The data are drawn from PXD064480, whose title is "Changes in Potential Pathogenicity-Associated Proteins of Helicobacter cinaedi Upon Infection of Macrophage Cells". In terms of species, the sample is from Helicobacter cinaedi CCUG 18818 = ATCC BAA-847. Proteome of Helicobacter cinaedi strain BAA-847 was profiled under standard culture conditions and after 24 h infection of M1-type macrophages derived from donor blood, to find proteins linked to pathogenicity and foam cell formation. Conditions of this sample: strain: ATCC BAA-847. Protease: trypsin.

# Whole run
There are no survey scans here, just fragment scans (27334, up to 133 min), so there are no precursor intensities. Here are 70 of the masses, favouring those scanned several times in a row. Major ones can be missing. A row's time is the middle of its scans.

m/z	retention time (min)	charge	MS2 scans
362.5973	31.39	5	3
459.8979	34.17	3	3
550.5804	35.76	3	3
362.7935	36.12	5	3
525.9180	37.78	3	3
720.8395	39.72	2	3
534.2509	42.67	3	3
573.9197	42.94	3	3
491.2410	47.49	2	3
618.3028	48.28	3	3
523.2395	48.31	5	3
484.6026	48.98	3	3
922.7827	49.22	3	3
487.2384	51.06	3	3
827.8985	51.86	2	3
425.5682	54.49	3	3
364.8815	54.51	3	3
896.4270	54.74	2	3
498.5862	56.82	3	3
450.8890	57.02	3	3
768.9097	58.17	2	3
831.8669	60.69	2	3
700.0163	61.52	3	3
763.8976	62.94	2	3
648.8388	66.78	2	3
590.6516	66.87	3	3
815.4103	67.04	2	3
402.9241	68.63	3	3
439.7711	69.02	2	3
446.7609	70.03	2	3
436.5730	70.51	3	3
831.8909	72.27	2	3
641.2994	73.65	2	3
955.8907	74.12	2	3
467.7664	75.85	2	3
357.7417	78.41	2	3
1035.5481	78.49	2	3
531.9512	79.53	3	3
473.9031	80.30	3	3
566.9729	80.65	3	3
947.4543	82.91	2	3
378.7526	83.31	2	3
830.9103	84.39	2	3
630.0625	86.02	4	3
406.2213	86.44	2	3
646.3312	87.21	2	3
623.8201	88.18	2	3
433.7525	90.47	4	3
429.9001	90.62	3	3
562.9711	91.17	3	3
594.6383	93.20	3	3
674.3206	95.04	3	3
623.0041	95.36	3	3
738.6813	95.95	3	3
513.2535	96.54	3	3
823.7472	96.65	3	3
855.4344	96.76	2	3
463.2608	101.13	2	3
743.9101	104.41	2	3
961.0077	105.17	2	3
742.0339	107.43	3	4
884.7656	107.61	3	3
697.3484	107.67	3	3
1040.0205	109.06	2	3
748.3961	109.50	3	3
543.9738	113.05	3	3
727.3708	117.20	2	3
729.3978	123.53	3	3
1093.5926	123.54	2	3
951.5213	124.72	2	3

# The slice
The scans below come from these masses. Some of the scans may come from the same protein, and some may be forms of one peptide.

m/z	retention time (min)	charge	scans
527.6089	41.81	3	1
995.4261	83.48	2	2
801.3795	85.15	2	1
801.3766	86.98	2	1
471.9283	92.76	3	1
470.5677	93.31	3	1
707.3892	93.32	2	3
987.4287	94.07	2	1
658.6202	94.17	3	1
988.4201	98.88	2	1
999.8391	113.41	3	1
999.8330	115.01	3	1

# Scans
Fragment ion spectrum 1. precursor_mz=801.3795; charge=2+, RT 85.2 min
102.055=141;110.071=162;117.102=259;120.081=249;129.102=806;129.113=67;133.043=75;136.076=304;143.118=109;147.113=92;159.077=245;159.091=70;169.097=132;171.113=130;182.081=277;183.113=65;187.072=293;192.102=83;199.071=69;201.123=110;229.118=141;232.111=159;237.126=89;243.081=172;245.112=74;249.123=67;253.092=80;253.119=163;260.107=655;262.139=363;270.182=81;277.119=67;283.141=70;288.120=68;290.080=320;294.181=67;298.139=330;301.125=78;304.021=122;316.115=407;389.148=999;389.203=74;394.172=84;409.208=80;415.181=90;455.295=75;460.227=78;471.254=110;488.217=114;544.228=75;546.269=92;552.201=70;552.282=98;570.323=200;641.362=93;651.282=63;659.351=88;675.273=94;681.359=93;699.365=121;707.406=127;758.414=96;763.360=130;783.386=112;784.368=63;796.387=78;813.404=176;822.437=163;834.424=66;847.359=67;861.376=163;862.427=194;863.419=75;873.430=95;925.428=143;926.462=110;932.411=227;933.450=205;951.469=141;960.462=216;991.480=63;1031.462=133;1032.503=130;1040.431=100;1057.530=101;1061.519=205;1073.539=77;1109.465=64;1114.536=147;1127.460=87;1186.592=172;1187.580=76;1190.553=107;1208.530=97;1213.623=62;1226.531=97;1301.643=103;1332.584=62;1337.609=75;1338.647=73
Match: YTFETSDVANLEGR (good, 90%)
Fragment matches:
| m/z | ion |
|---|---|
| 136.076 | Imm-Y |
| 120.081 | Imm-F |
| 960.462 | y9+ |
| 1061.519 | y10+ |
| 102.055 | Imm-E |
| 1190.553 | y11+ |
| 758.414 | y7+ |
| 873.430 | y8+ |
| 237.126 | a2+ |
| 659.351 | y6+ |
| 394.172 | b3-H2O+ |
| 1337.609 | y12+ |
| 129.113 | Imm-R |

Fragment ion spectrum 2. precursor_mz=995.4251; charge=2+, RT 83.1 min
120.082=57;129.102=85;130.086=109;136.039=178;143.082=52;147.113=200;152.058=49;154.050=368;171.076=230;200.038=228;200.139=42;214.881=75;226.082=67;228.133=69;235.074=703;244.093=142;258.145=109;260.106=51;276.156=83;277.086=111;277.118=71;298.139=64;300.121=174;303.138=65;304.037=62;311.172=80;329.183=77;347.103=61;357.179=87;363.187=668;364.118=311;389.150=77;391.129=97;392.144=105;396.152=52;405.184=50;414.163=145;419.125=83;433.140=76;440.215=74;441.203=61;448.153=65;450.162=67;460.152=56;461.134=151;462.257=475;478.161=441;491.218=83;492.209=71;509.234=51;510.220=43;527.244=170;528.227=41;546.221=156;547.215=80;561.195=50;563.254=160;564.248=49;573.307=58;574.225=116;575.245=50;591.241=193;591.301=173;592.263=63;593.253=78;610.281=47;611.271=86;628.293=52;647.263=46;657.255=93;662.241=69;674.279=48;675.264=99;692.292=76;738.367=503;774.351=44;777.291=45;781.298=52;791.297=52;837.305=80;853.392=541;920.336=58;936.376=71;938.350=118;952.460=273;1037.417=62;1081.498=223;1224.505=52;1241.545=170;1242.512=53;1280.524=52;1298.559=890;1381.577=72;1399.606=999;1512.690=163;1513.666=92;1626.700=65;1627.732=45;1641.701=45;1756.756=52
Match: SM(ox)ENLTGC(cam)EVDFEVSEK (firm, 99%)
Fragment matches:
| m/z | ion |
|---|---|
| 1399.606 | y12+ |
| 1298.559 | y11+ |
| 235.074 | b2+ |
| 363.187 | y3+ |
| 853.392 | y7+ |
| 738.367 | y6+ |
| 462.257 | y4+ |
| 478.161 | b4+ |
| 364.118 | b3+ |
| 952.460 | y8+ |
| 171.076 | b2-CH4SO+ |
| 1081.498 | y9+ |
| 147.113 | y1+ |
| 591.241 | b5+ |
| 300.121 | b3-CH4SO+ |
| 591.301 | y5+ |
| 527.244 | b5-CH4SO+ |
| 1241.545 | y10+ |
| 1512.690 | y13+ |
| 563.254 | a5+ |
| 461.134 | b4-NH3+ |
| 414.163 | b4-CH4SO+ |
| 244.093 | EN internal |
| 574.225 | b5-NH3+ |
| 277.086 | M(ox)E internal |
| 130.086 | y1-NH3+ |
| 258.145 | y2-H2O+ |
| 392.144 | DFE internal |
| 675.264 | b6-NH3+ |
| 391.129 | M(ox)EN internal |
| 357.179 | ENL internal |
| 129.102 | y1-H2O+ |
| 491.218 | EVDF internal |
| 276.156 | y2+ |
| 311.172 | NLT-H2O internal |
| 329.183 | NLT internal |
| 389.150 | C(cam)EV internal |
| 692.292 | b6+ |
| 1381.577 | y12-H2O+ |
| 277.118 | FE internal |
| 228.133 | NL internal |
| 226.082 | EN-H2O internal |
| 450.162 | a4+ |
| 448.153 | TGC(cam)E internal |
| 347.103 | GC(cam)E internal |
| 120.082 | Imm-F |
| 460.152 | b4-H2O+ |
| 628.293 | b6-CH4SO+ |
| 1224.505 | y10-NH3+ |
| 674.279 | b6-H2O+ |
| 200.139 | NL-CO internal |

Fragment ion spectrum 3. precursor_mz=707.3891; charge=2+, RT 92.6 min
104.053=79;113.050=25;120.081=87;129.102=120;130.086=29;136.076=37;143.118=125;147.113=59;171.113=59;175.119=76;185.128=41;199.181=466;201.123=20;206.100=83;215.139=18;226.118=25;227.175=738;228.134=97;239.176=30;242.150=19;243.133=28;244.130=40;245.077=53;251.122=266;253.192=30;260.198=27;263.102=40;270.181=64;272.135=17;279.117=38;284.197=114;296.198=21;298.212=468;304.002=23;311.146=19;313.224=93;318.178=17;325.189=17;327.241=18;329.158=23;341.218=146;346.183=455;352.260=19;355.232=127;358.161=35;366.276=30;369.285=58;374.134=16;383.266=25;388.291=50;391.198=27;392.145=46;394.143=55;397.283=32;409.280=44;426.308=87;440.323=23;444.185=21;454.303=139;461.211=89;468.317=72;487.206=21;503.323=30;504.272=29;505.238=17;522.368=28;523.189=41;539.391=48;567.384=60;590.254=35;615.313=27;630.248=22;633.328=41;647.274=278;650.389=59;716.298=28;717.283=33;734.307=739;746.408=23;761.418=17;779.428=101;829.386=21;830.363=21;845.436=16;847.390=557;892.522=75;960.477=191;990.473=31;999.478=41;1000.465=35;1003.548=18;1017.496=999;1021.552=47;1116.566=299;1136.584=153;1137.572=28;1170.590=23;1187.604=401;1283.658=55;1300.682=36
Match: ILAVGLISGEDGNR (firm, 99%)
Fragment matches:
| m/z | ion |
|---|---|
| 1017.496 | y10+ |
| 734.307 | y7+ |
| 227.175 | b2+ |
| 847.390 | y8+ |
| 298.212 | b3+ |
| 199.181 | a2+ |
| 346.183 | y3+ |
| 1187.604 | y12+ |
| 1116.566 | y11+ |
| 647.274 | y6+ |
| 960.477 | y9+ |
| 341.218 | LAVG internal |
| 454.303 | b5+ |
| 143.118 | AV-CO internal |
| 284.197 | LAV internal |
| 228.134 | AVG internal |
| 461.211 | y4+ |
| 426.308 | a5+ |
| 175.119 | y1+ |
| 270.181 | VGL internal |
| 567.384 | b6+ |
| 171.113 | AV internal |
| 369.285 | a4+ |
| 1283.658 | y13-NH3+ |
| 245.077 | ED internal |
| 539.391 | a6+ |
| 185.128 | LA internal |
| 999.478 | y10-H2O+ |
| 1300.682 | y13+ |
| 1000.465 | y10-NH3+ |
| 590.254 | y5+ |
| 717.283 | y7-NH3+ |
| 397.283 | b4+ |
| 716.298 | y7-H2O+ |
| 383.266 | VGLI internal |
| 329.158 | y3-NH3+ |
| 630.248 | y6-NH3+ |
| 829.386 | y8-H2O+ |
| 444.185 | y4-NH3+ |
| 830.363 | y8-NH3+ |
| 201.123 | IS internal |
| 272.135 | y2-NH3+ |

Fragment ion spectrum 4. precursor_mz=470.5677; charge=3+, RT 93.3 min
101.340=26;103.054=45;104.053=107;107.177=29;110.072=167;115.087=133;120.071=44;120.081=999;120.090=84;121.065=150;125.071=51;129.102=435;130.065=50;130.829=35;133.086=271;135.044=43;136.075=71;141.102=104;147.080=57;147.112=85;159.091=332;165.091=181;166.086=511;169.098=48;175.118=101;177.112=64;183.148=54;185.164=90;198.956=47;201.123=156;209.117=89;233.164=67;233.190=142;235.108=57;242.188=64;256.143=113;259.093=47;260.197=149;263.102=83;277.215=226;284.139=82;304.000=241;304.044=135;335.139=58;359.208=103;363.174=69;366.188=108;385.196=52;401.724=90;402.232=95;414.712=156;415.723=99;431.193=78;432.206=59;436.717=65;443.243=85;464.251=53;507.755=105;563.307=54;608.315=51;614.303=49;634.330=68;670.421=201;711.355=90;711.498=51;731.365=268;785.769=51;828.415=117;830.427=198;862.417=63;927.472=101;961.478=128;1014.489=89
Match: KRTETDVMPWF (good, 90%)
Fragment matches:
| m/z | ion |
|---|---|
| 120.081 | Imm-F |
| 166.086 | y1+ |
| 159.091 | Imm-W |
| 731.365 | b6+ |
| 830.427 | b7+ |
| 961.478 | b8+ |
| 366.188 | b6++ |
| 104.053 | Imm-M |
| 415.723 | b7++ |
| 614.303 | b10-NH3++ |

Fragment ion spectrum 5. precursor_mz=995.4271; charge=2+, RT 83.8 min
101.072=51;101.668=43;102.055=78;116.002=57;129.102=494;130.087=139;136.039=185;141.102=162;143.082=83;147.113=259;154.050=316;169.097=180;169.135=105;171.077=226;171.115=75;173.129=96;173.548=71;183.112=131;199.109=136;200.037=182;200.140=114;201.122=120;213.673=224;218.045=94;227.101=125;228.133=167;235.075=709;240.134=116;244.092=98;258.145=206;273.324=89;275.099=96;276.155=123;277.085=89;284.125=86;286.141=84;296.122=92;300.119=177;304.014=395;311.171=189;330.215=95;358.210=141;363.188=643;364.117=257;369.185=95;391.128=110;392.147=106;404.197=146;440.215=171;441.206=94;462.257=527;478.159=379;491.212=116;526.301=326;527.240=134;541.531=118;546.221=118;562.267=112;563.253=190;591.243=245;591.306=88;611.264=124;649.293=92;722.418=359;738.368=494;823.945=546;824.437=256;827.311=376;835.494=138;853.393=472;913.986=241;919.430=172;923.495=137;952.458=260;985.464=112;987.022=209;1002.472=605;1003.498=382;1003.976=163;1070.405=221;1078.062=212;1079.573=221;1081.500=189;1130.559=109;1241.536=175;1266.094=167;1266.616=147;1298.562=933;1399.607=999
Same precursor as scan 2. Shared peaks include that scan's y4+, y6+, y7+, y8+, y9+, y10+, y11+ and y12+.
Match: SM(ox)ENLTGC(cam)EVDFEVSEK (firm, 99%)
Fragment matches:
| m/z | ion |
|---|---|
| 1399.607 | y12+ |
| 1298.562 | y11+ |
| 235.075 | b2+ |
| 363.188 | y3+ |
| 462.257 | y4+ |
| 129.102 | y1-H2O+ |
| 738.368 | y6+ |
| 853.393 | y7+ |
| 478.159 | b4+ |
| 952.458 | y8+ |
| 147.113 | y1+ |
| 364.117 | b3+ |
| 591.243 | b5+ |
| 171.077 | b2-CH4SO+ |
| 258.145 | y2-H2O+ |
| 563.253 | a5+ |
| 1081.500 | y9+ |
| 300.119 | b3-CH4SO+ |
| 1241.536 | y10+ |
| 130.087 | y1-NH3+ |
| 276.155 | y2+ |
| 491.212 | EVDF internal |
| 391.128 | M(ox)EN internal |
| 392.147 | DFE internal |
| 102.055 | Imm-E |

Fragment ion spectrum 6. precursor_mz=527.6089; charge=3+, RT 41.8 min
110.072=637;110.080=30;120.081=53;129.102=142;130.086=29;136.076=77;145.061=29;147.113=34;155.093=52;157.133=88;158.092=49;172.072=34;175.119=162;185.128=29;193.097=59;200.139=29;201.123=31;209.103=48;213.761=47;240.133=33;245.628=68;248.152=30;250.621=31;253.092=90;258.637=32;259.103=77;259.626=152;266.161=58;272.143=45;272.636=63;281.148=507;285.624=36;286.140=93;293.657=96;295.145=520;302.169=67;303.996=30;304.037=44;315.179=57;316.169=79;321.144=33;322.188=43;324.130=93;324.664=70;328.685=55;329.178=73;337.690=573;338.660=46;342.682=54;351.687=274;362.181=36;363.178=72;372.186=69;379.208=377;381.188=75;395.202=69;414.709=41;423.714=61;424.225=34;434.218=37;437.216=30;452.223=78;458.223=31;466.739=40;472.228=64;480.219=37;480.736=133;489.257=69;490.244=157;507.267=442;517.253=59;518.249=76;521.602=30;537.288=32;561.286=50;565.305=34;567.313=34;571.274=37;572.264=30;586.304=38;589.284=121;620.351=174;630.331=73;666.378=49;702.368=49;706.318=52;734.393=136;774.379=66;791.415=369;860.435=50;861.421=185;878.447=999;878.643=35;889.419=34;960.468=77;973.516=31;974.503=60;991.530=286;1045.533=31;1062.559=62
Match: not identified

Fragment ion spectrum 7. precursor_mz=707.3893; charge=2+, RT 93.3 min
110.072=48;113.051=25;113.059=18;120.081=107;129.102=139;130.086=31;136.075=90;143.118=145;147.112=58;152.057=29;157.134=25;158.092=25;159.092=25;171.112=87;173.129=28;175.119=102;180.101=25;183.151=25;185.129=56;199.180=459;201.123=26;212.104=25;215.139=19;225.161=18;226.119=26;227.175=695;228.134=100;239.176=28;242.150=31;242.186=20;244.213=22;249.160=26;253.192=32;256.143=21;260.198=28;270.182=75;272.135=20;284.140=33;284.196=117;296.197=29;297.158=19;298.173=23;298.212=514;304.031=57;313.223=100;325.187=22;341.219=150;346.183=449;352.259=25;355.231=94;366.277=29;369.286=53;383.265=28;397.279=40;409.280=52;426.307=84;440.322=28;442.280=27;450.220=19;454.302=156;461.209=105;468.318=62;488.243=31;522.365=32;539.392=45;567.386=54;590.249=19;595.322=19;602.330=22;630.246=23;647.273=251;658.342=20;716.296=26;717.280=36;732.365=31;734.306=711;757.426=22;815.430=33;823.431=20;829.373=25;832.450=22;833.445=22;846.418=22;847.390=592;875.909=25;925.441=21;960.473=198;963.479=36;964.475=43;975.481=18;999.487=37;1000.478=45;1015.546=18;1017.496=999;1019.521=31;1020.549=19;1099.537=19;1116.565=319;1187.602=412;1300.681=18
The same precursor as scan 3. The peaks in common include scan 3's y6+, y7+, y8+, y9+, y10+, y11+, y12+ and y13+.
Match: ILAVGLISGEDGNR (firm, 99%)
Fragment matches:
| m/z | ion |
|---|---|
| 1017.496 | y10+ |
| 734.306 | y7+ |
| 227.175 | b2+ |
| 847.390 | y8+ |
| 298.212 | b3+ |
| 199.180 | a2+ |
| 346.183 | y3+ |
| 1187.602 | y12+ |
| 1116.565 | y11+ |
| 647.273 | y6+ |
| 960.473 | y9+ |
| 454.302 | b5+ |
| 341.219 | LAVG internal |
| 143.118 | AV-CO internal |
| 284.196 | LAV internal |
| 461.209 | y4+ |
| 175.119 | y1+ |
| 228.134 | AVG internal |
| 171.112 | AV internal |
| 426.307 | a5+ |
| 270.182 | VGL internal |
| 185.129 | LA internal |
| 567.386 | b6+ |
| 369.286 | a4+ |
| 539.392 | a6+ |
| 397.279 | b4+ |
| 999.487 | y10-H2O+ |
| 717.280 | y7-NH3+ |
| 383.265 | VGLI internal |
| 173.129 | IS-CO internal |
| 716.296 | y7-H2O+ |
| 201.123 | IS internal |
| 157.134 | LA-CO internal |
| 158.092 | y1-NH3+ |
| 829.373 | y8-H2O+ |
| 630.246 | y6-NH3+ |
| 272.135 | y2-NH3+ |
| 1099.537 | y11-NH3+ |
| 590.249 | y5+ |
| 1300.681 | y13+ |

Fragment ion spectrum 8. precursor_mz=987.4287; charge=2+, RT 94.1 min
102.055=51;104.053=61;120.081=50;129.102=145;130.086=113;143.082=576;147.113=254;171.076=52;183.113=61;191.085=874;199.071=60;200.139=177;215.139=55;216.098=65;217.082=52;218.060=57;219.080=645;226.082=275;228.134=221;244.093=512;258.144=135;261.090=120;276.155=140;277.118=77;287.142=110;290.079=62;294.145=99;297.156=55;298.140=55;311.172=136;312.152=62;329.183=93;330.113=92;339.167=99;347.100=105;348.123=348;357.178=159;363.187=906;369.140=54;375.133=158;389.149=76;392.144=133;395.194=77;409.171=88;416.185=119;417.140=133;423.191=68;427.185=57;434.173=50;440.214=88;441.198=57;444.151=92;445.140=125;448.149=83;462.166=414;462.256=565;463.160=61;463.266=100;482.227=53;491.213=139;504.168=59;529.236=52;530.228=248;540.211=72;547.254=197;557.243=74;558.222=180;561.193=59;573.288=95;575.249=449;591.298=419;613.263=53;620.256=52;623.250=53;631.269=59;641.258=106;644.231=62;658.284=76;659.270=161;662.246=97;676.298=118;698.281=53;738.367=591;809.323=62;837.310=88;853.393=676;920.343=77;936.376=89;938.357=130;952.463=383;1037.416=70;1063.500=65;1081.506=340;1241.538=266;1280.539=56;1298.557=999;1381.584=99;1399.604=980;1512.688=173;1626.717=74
Against scan 2, the neutral mass is about 15.99 Da lighter. Recurring here: scan 2's y6+, y7+, y8+, y9+, y10+, y11+, y12+ and y13+. Shifted by that mass: that scan's b2+ to 219.080, b3+ to 348.123, b4+ to 462.166, b5+ to 575.249, b6+ to 676.298.
Match: SMENLTGC(cam)EVDFEVSEK (firm, 99%)
Fragment matches:
| m/z | ion |
|---|---|
| 1298.557 | y11+ |
| 1399.604 | y12+ |
| 363.187 | y3+ |
| 191.085 | a2+ |
| 853.393 | y7+ |
| 219.080 | b2+ |
| 738.367 | y6+ |
| 462.256 | y4+ |
| 244.093 | EN internal |
| 575.249 | b5+ |
| 591.298 | y5+ |
| 462.166 | b4+ |
| 952.463 | y8+ |
| 348.123 | b3+ |
| 1081.506 | y9+ |
| 226.082 | EN-H2O internal |
| 1241.538 | y10+ |
| 147.113 | y1+ |
| 228.134 | NL internal |
| 547.254 | a5+ |
| 558.222 | b5-NH3+ |
| 200.139 | NL-CO internal |
| 1512.688 | y13+ |
| 659.270 | b6-NH3+ |
| 357.178 | ENL internal |
| 375.133 | MEN internal |
| 129.102 | y1-H2O+ |
| 276.155 | y2+ |
| 491.213 | EVDF internal |
| 311.172 | NLT-H2O internal |
| 258.144 | y2-H2O+ |
| 392.144 | DFE internal |
| 445.140 | b4-NH3+ |
| 261.090 | ME internal |
| 676.298 | b6+ |
| 130.086 | y1-NH3+ |
| 347.100 | GC(cam)E internal |
| 1381.584 | y12-H2O+ |
| 339.167 | ENL-H2O internal |
| 573.288 | y5-H2O+ |
| 329.183 | NLT internal |
| 330.113 | b3-H2O+ |
| 444.151 | b4-H2O+ |
| 448.149 | TGC(cam)E internal |
| 277.118 | FE internal |
| 389.149 | C(cam)EV internal |
| 658.284 | b6-H2O+ |
| 557.243 | b5-H2O+ |
| 1063.500 | y9-H2O+ |
| 216.098 | EN-CO internal |
| 290.079 | C(cam)E internal |
| 104.053 | Imm-M |
| 199.071 | SE-H2O internal |
| 218.060 | GC(cam) internal |
| 1280.539 | y11-H2O+ |
| 215.139 | LT internal |
| 217.082 | SE internal |
| 102.055 | Imm-E |
| 434.173 | a4+ |
| 120.081 | Imm-F |

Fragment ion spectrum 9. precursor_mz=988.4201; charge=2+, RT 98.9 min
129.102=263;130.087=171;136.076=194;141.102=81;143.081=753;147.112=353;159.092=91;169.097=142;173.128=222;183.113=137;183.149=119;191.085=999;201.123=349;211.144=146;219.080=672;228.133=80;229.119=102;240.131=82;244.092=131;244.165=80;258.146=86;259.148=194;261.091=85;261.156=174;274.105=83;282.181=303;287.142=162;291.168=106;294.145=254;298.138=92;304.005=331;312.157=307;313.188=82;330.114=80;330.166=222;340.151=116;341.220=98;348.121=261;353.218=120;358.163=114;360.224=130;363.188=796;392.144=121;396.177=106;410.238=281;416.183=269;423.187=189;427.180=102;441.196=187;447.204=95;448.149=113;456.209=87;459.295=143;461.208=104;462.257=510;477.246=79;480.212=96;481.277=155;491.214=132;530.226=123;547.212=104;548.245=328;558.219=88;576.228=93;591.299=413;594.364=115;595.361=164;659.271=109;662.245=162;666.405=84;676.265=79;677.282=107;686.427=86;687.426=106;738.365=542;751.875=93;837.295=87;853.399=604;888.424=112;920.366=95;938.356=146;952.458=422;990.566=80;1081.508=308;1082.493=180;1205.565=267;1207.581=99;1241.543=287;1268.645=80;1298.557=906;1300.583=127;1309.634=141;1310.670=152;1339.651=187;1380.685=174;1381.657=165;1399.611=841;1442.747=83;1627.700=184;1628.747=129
Match: SMEN(deam)LTGC(cam)EVDFEVSEK picked at isotope +1 (good, 90%)
Fragment matches:
| m/z | ion |
|---|---|
| 191.085 | a2+ |
| 1298.557 | y11+ |
| 1399.611 | y12+ |
| 363.188 | y3+ |
| 219.080 | b2+ |
| 853.399 | y7+ |
| 738.365 | y6+ |
| 462.257 | y4+ |
| 952.458 | y8+ |
| 591.299 | y5+ |
| 147.112 | y1+ |
| 201.123 | N(deam)L-CO internal |
| 1081.508 | y9+ |
| 312.157 | N(deam)LT-H2O internal |
| 1241.543 | y10+ |
| 129.102 | y1-H2O+ |
| 348.121 | b3+ |
| 330.166 | N(deam)LT internal |
| 1627.700 | y14+ |
| 130.087 | y1-NH3+ |
| 491.214 | EVDF internal |
| 392.144 | DFE internal |
| 340.151 | EN(deam)L-H2O internal |
| 358.163 | EN(deam)L internal |
| 448.149 | TGC(cam)E internal |
| 659.271 | b6-H2O+ |
| 677.282 | b6+ |
| 229.119 | N(deam)L internal |
| 576.228 | b5+ |
| 558.219 | b5-H2O+ |
| 258.146 | y2-H2O+ |
| 261.091 | ME internal |
| 330.114 | b3-H2O+ |

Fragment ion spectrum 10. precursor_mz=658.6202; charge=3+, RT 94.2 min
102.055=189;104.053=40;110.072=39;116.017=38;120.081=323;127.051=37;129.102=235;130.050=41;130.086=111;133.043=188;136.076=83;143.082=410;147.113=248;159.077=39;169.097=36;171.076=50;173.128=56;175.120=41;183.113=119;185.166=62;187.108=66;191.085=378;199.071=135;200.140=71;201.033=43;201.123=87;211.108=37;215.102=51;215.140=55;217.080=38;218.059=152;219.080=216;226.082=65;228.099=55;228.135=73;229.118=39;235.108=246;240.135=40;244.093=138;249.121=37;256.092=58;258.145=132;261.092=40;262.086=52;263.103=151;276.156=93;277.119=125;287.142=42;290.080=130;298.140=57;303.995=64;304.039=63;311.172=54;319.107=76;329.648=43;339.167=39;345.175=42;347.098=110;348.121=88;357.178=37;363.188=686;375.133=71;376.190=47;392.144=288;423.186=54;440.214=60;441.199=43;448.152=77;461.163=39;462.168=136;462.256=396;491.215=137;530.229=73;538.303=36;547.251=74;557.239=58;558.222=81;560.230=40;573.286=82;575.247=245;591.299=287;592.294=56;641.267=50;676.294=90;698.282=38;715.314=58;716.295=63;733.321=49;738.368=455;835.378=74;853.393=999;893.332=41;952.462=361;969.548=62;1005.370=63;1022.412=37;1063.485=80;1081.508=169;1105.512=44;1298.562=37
Same neutral mass as scan 8, in a different charge state and at about the same time. Shared peaks include scan 8's y3+, y4+, y5+, y6+, y7+, y8+, y9+ and y11+.
Match: SMENLTGC(cam)EVDFEVSEK (firm, 99%)
Fragment matches:
| m/z | ion |
|---|---|
| 853.393 | y7+ |
| 363.188 | y3+ |
| 738.368 | y6+ |
| 462.256 | y4+ |
| 191.085 | a2+ |
| 952.462 | y8+ |
| 120.081 | Imm-F |
| 392.144 | DFE internal |
| 591.299 | y5+ |
| 147.113 | y1+ |
| 235.108 | DF-CO internal |
| 575.247 | b5+ |
| 129.102 | y1-H2O+ |
| 219.080 | b2+ |
| 102.055 | Imm-E |
| 133.043 | Imm-C(cam) |
| 1081.508 | y9+ |
| 218.059 | GC(cam) internal |
| 263.103 | DF internal |
| 244.093 | EN internal |
| 491.215 | EVDF internal |
| 462.168 | b4+ |
| 199.071 | SE-H2O internal |
| 258.145 | y2-H2O+ |
| 290.080 | C(cam)E internal |
| 277.119 | FE internal |
| 130.086 | y1-NH3+ |
| 276.156 | y2+ |
| 676.294 | b6+ |
| 348.121 | b3+ |
| 201.123 | EV-CO internal |
| 573.286 | y5-H2O+ |
| 558.222 | b5-NH3+ |
| 1063.485 | y9-H2O+ |
| 448.152 | TGC(cam)E internal |
| 319.107 | TGC(cam) internal |
| 547.251 | a5+ |
| 835.378 | y7-H2O+ |
| 228.135 | NL internal |
| 200.140 | NL-CO internal |
| 375.133 | MEN internal |
| 187.108 | VS internal |
| 226.082 | EN-H2O internal |
| 716.295 | b7-NH3+ |
| 1005.370 | b9-NH3+ |
| 715.314 | b7-H2O+ |
| 557.239 | b5-H2O+ |
| 215.140 | LT internal |
| 262.086 | C(cam)E-CO internal |
| 215.102 | VD internal |
| 641.267 | y11-NH3++ |
| 733.321 | b7+ |
| 345.175 | y3-H2O+ |
| 261.092 | ME internal |
| 104.053 | Imm-M |
| 159.077 | TG internal |
| 339.167 | ENL-H2O internal |
| 229.118 | EV internal |
| 217.080 | SE internal |
| 249.121 | FE-CO internal |
| 211.108 | EV-H2O internal |
| 1298.562 | y11+ |
| 357.178 | ENL internal |
| 169.097 | VS-H2O internal |

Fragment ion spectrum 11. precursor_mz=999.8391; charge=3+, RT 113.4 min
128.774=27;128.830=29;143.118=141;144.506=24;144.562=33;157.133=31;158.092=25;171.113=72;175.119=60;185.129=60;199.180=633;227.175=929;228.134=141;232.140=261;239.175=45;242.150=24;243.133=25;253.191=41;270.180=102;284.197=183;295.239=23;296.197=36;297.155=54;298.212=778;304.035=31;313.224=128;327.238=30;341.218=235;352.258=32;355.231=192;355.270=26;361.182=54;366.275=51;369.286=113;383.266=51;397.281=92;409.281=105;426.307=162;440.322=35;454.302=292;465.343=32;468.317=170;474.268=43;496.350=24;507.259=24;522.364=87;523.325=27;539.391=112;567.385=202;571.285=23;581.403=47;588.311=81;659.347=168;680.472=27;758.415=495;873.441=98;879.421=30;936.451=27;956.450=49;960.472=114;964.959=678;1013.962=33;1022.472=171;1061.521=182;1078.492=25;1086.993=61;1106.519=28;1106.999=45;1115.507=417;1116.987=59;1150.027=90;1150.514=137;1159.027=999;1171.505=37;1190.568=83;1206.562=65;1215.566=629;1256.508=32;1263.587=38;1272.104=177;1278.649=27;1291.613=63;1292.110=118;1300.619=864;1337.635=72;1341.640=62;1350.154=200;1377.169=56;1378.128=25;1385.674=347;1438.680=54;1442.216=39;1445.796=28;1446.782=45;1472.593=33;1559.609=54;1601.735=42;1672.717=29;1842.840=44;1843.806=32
Match: ILAVGLISGEDGNRYTFETSDVANLEGR picked at isotope +1 (firm, 99%)
Fragment matches:
| m/z | ion |
|---|---|
| 1159.027 | y21++ |
| 227.175 | b2+ |
| 1300.619 | y24++ |
| 298.212 | b3+ |
| 964.959 | y17++ |
| 199.180 | a2+ |
| 1215.566 | y22++ |
| 758.415 | y7+ |
| 1115.507 | y20++ |
| 1385.674 | y26++ |
| 454.302 | b5+ |
| 232.140 | y2+ |
| 341.218 | LAVG internal |
| 567.385 | b6+ |
| 1350.154 | y25++ |
| 284.197 | LAV internal |
| 1061.521 | y10+ |
| 1272.104 | y23++ |
| 1022.472 | y18++ |
| 659.347 | y6+ |
| 426.307 | a5+ |
| 228.134 | NL internal |
| 143.118 | AV-CO internal |
| 1150.514 | y21-NH3++ |
| 1292.110 | y24-NH3++ |
| 960.472 | y9+ |
| 369.286 | a4+ |
| 539.391 | a6+ |
| 270.180 | VGL internal |
| 873.441 | y8+ |
| 397.281 | b4+ |
| 1150.027 | y21-H2O++ |
| 1190.568 | y11+ |
| 588.311 | y5+ |
| 171.113 | AV internal |
| 1337.635 | y12+ |
| 1206.562 | y22-H2O++ |
| 1291.613 | y24-H2O++ |
| 1341.640 | y25-NH3++ |
| 1086.993 | y19++ |
| 175.119 | y1+ |
| 185.129 | LA internal |
| 1377.169 | y26-NH3++ |
| 1438.680 | y13+ |
| 361.182 | y3+ |
| 383.266 | VGLI internal |
| 956.450 | y17-NH3++ |
| 1106.999 | y20-NH3++ |
| 474.268 | y4+ |
| 1601.735 | y14+ |
| 1442.216 | y27++ |
| 1263.587 | y23-NH3++ |
| 1013.962 | y18-NH3++ |
| 157.133 | LA-CO internal |
| 879.421 | y15++ |
| 680.472 | b7+ |
| 936.451 | y16++ |
| 1078.492 | y19-NH3++ |
| 158.092 | y1-NH3+ |
| 243.133 | LE internal |
| 571.285 | y5-NH3+ |

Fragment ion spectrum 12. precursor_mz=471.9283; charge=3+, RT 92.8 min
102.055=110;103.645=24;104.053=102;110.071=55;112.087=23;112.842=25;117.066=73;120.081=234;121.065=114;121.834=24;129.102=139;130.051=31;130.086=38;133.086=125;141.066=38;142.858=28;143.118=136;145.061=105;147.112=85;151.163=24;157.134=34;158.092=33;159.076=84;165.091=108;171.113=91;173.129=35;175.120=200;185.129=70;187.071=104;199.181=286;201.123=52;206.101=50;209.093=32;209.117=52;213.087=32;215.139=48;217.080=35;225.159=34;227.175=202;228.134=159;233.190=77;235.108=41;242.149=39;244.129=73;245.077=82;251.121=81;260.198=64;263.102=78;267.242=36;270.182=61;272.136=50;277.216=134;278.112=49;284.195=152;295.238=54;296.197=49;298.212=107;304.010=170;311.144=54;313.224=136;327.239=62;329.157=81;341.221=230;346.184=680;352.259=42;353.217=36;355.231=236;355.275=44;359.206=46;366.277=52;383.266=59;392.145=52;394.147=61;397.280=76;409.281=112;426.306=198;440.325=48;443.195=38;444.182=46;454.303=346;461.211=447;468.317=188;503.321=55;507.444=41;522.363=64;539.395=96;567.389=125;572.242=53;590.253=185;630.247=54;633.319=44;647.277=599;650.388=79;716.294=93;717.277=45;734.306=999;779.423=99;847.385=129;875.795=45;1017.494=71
The same neutral mass as scan 3, in a different charge state and at about the same time. The peaks in common include that scan's y1+, y3+, y4+, y5+, y6+, y7+, y8+ and y10+.
Match: ILAVGLISGEDGNR (firm, 99%)
Fragment matches:
| m/z | ion |
|---|---|
| 734.306 | y7+ |
| 346.184 | y3+ |
| 647.277 | y6+ |
| 461.211 | y4+ |
| 454.303 | b5+ |
| 199.181 | a2+ |
| 341.221 | LAVG internal |
| 227.175 | b2+ |
| 175.120 | y1+ |
| 426.306 | a5+ |
| 590.253 | y5+ |
| 228.134 | AVG internal |
| 284.195 | LAV internal |
| 143.118 | AV-CO internal |
| 847.385 | y8+ |
| 567.389 | b6+ |
| 102.055 | Imm-E |
| 298.212 | b3+ |
| 145.061 | SG internal |
| 187.071 | GE internal |
| 539.395 | a6+ |
| 716.294 | y7-H2O+ |
| 171.113 | AV internal |
| 159.076 | GE-CO internal |
| 245.077 | ED internal |
| 329.157 | y3-NH3+ |
| 397.280 | b4+ |
| 117.066 | SG-CO internal |
| 1017.494 | y10+ |
| 185.129 | LA internal |
| 270.182 | VGL internal |
| 383.266 | VGLI internal |
| 630.247 | y6-NH3+ |
| 572.242 | y5-H2O+ |
| 201.123 | IS internal |
| 272.136 | y2-NH3+ |
| 444.182 | y4-NH3+ |
| 717.277 | y7-NH3+ |
| 443.195 | y4-H2O+ |
| 217.080 | ED-CO internal |
| 173.129 | IS-CO internal |
| 157.134 | LA-CO internal |
| 158.092 | y1-NH3+ |
| 112.087 | Imm-R-NH3 |

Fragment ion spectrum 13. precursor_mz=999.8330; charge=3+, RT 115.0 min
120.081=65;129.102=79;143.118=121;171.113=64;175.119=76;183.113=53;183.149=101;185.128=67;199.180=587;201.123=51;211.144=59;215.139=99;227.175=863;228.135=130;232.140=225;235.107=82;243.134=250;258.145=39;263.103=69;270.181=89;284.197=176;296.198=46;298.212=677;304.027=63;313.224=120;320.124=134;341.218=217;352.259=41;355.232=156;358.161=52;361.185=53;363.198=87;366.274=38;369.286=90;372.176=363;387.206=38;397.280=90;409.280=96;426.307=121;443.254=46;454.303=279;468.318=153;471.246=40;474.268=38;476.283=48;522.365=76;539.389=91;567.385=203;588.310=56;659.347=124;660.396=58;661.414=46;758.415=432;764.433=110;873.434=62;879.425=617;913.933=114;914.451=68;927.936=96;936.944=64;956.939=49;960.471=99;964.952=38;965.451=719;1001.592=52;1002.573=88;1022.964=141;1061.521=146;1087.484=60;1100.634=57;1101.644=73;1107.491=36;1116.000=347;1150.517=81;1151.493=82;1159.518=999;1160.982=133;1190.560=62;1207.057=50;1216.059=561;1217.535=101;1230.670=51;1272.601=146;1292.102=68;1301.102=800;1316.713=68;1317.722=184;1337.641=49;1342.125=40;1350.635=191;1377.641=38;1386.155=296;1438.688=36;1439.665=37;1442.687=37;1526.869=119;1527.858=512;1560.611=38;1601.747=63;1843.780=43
Against scan 1, this peptide measures about 1395.73 Da heavier. The peaks in common include scan 1's y6+, y7+, y8+, y9+, y10+ and y11+.
Match: ILAVGLISGEDGN(deam)RYTFETSDVANLEGR (firm, 99%)
Fragment matches:
| m/z | ion |
|---|---|
| 1159.518 | y21++ |
| 227.175 | b2+ |
| 1301.102 | y24++ |
| 965.451 | y17++ |
| 298.212 | b3+ |
| 879.425 | y15++ |
| 199.180 | a2+ |
| 1216.059 | y22++ |
| 758.415 | y7+ |
| 1116.000 | y20++ |
| 1386.155 | y26++ |
| 454.303 | b5+ |
| 243.134 | LE internal |
| 232.140 | y2+ |
| 341.218 | LAVG internal |
| 567.385 | b6+ |
| 1350.635 | y25++ |
| 284.197 | LAV internal |
| 1272.601 | y23++ |
| 1061.521 | y10+ |
| 1022.964 | y18++ |
| 228.135 | NL internal |
| 659.347 | y6+ |
| 143.118 | AV-CO internal |
| 426.307 | a5+ |
| 960.471 | y9+ |
| 215.139 | LE-CO internal |
| 927.936 | y16-H2O++ |
| 539.389 | a6+ |
| 369.286 | a4+ |
| 397.280 | b4+ |
| 270.181 | VGL internal |
| 1150.517 | y21-H2O++ |
| 175.119 | y1+ |
| 1292.102 | y24-H2O++ |
| 185.128 | LA internal |
| 120.081 | Imm-F |
| 936.944 | y16++ |
| 171.113 | AV internal |
| 1601.747 | y14+ |
| 1190.560 | y11+ |
| 873.434 | y8+ |
| 1087.484 | y19++ |
| 588.310 | y5+ |
| 183.113 | IS-H2O internal |
| 361.185 | y3+ |
| 201.123 | IS internal |
| 1207.057 | y22-H2O++ |
| 956.939 | y17-NH3++ |
| 1337.641 | y12+ |
| 1342.125 | y25-NH3++ |
| 258.145 | ISG internal |
| 1377.641 | y26-NH3++ |
| 474.268 | y4+ |
| 1442.687 | y27++ |
| 1438.688 | y13+ |
| 1107.491 | y20-NH3++ |

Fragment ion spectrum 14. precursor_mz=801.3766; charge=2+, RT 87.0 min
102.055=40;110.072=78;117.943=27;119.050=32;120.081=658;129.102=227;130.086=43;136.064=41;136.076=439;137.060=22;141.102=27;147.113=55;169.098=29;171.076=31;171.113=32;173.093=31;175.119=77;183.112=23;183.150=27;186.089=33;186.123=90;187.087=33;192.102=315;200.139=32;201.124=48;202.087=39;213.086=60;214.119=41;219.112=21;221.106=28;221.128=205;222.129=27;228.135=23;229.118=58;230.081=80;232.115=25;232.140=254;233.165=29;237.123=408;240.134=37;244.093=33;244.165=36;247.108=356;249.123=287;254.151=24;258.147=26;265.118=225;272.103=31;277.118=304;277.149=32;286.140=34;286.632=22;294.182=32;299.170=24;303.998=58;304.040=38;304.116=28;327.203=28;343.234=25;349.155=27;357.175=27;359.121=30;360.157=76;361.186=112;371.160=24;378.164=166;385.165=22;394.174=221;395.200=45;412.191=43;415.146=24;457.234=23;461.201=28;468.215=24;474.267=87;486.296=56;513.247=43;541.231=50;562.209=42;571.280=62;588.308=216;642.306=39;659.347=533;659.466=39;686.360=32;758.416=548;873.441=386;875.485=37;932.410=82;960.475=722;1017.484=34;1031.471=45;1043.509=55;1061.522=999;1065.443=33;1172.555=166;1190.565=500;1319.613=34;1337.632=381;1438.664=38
Same precursor as scan 1, but 2 min later. Recurring here: that scan's y6+, y7+, y8+, y9+, y10+, y11+ and y12+.
Match: YTFETSDVANLEGR (firm, 99%)
Fragment matches:
| m/z | ion |
|---|---|
| 1061.522 | y10+ |
| 960.475 | y9+ |
| 120.081 | Imm-F |
| 758.416 | y7+ |
| 659.347 | y6+ |
| 1190.565 | y11+ |
| 136.076 | Imm-Y |
| 237.123 | a2+ |
| 873.441 | y8+ |
| 1337.632 | y12+ |
| 247.108 | b2-H2O+ |
| 277.118 | FE internal |
| 249.123 | TF internal |
| 232.140 | y2+ |
| 265.118 | b2+ |
| 394.174 | b3-H2O+ |
| 588.308 | y5+ |
| 221.128 | TF-CO internal |
| 378.164 | TFE internal |
| 1172.555 | y11-H2O+ |
| 361.186 | y3+ |
| 474.267 | y4+ |
| 175.119 | y1+ |
| 360.157 | TFE-H2O internal |
| 571.280 | y5-NH3+ |
| 1043.509 | y10-H2O+ |
| 541.231 | b4+ |
| 412.191 | b3+ |
| 102.055 | Imm-E |
| 1319.613 | y12-H2O+ |
| 286.140 | DVA internal |
| 186.089 | AN internal |
| 200.139 | NL-CO internal |
| 171.113 | VA internal |
| 304.116 | TSD internal |
| 357.175 | NLE internal |
| 299.170 | ANL internal |
| 228.135 | NL internal |

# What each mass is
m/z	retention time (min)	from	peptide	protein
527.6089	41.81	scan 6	no label	-
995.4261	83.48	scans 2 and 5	SM(ox)ENLTGC(cam)EVDFEVSEK	2-amino-4-hydroxy-6-hydroxymethyldihydropteridine pyrophosphokinase (A0ABN0BAZ6)
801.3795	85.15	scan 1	YTFETSDVANLEGR	2-amino-4-hydroxy-6-hydroxymethyldihydropteridine pyrophosphokinase (A0ABN0BAZ6)
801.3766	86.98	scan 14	YTFETSDVANLEGR	2-amino-4-hydroxy-6-hydroxymethyldihydropteridine pyrophosphokinase (A0ABN0BAZ6)
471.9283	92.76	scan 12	ILAVGLISGEDGNR	2-amino-4-hydroxy-6-hydroxymethyldihydropteridine pyrophosphokinase (A0ABN0BAZ6)
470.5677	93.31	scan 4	KRTETDVMPWF	2-amino-4-hydroxy-6-hydroxymethyldihydropteridine pyrophosphokinase (A0ABN0BAZ6)
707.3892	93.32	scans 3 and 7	ILAVGLISGEDGNR	2-amino-4-hydroxy-6-hydroxymethyldihydropteridine pyrophosphokinase (A0ABN0BAZ6)
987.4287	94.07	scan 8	SMENLTGC(cam)EVDFEVSEK	2-amino-4-hydroxy-6-hydroxymethyldihydropteridine pyrophosphokinase (A0ABN0BAZ6)
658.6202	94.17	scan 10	SMENLTGC(cam)EVDFEVSEK	2-amino-4-hydroxy-6-hydroxymethyldihydropteridine pyrophosphokinase (A0ABN0BAZ6)
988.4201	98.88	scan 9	SMEN(deam)LTGC(cam)EVDFEVSEK picked at isotope +1	2-amino-4-hydroxy-6-hydroxymethyldihydropteridine pyrophosphokinase (A0ABN0BAZ6)
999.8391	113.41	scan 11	ILAVGLISGEDGNRYTFETSDVANLEGR picked at isotope +1	2-amino-4-hydroxy-6-hydroxymethyldihydropteridine pyrophosphokinase (A0ABN0BAZ6)
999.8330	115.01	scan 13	ILAVGLISGEDGN(deam)RYTFETSDVANLEGR	2-amino-4-hydroxy-6-hydroxymethyldihydropteridine pyrophosphokinase (A0ABN0BAZ6)

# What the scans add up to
- Scans 1, 2, 3, 4, 5, 7, 8, 9, 10, 11, 12, 13 and 14: 5 peptides of 2-amino-4-hydroxy-6-hydroxymethyldihydropteridine pyrophosphokinase (HCCG_01252, A0ABN0BAZ6). These scans cover residues 5-49 and 250-260 of its 260 residues.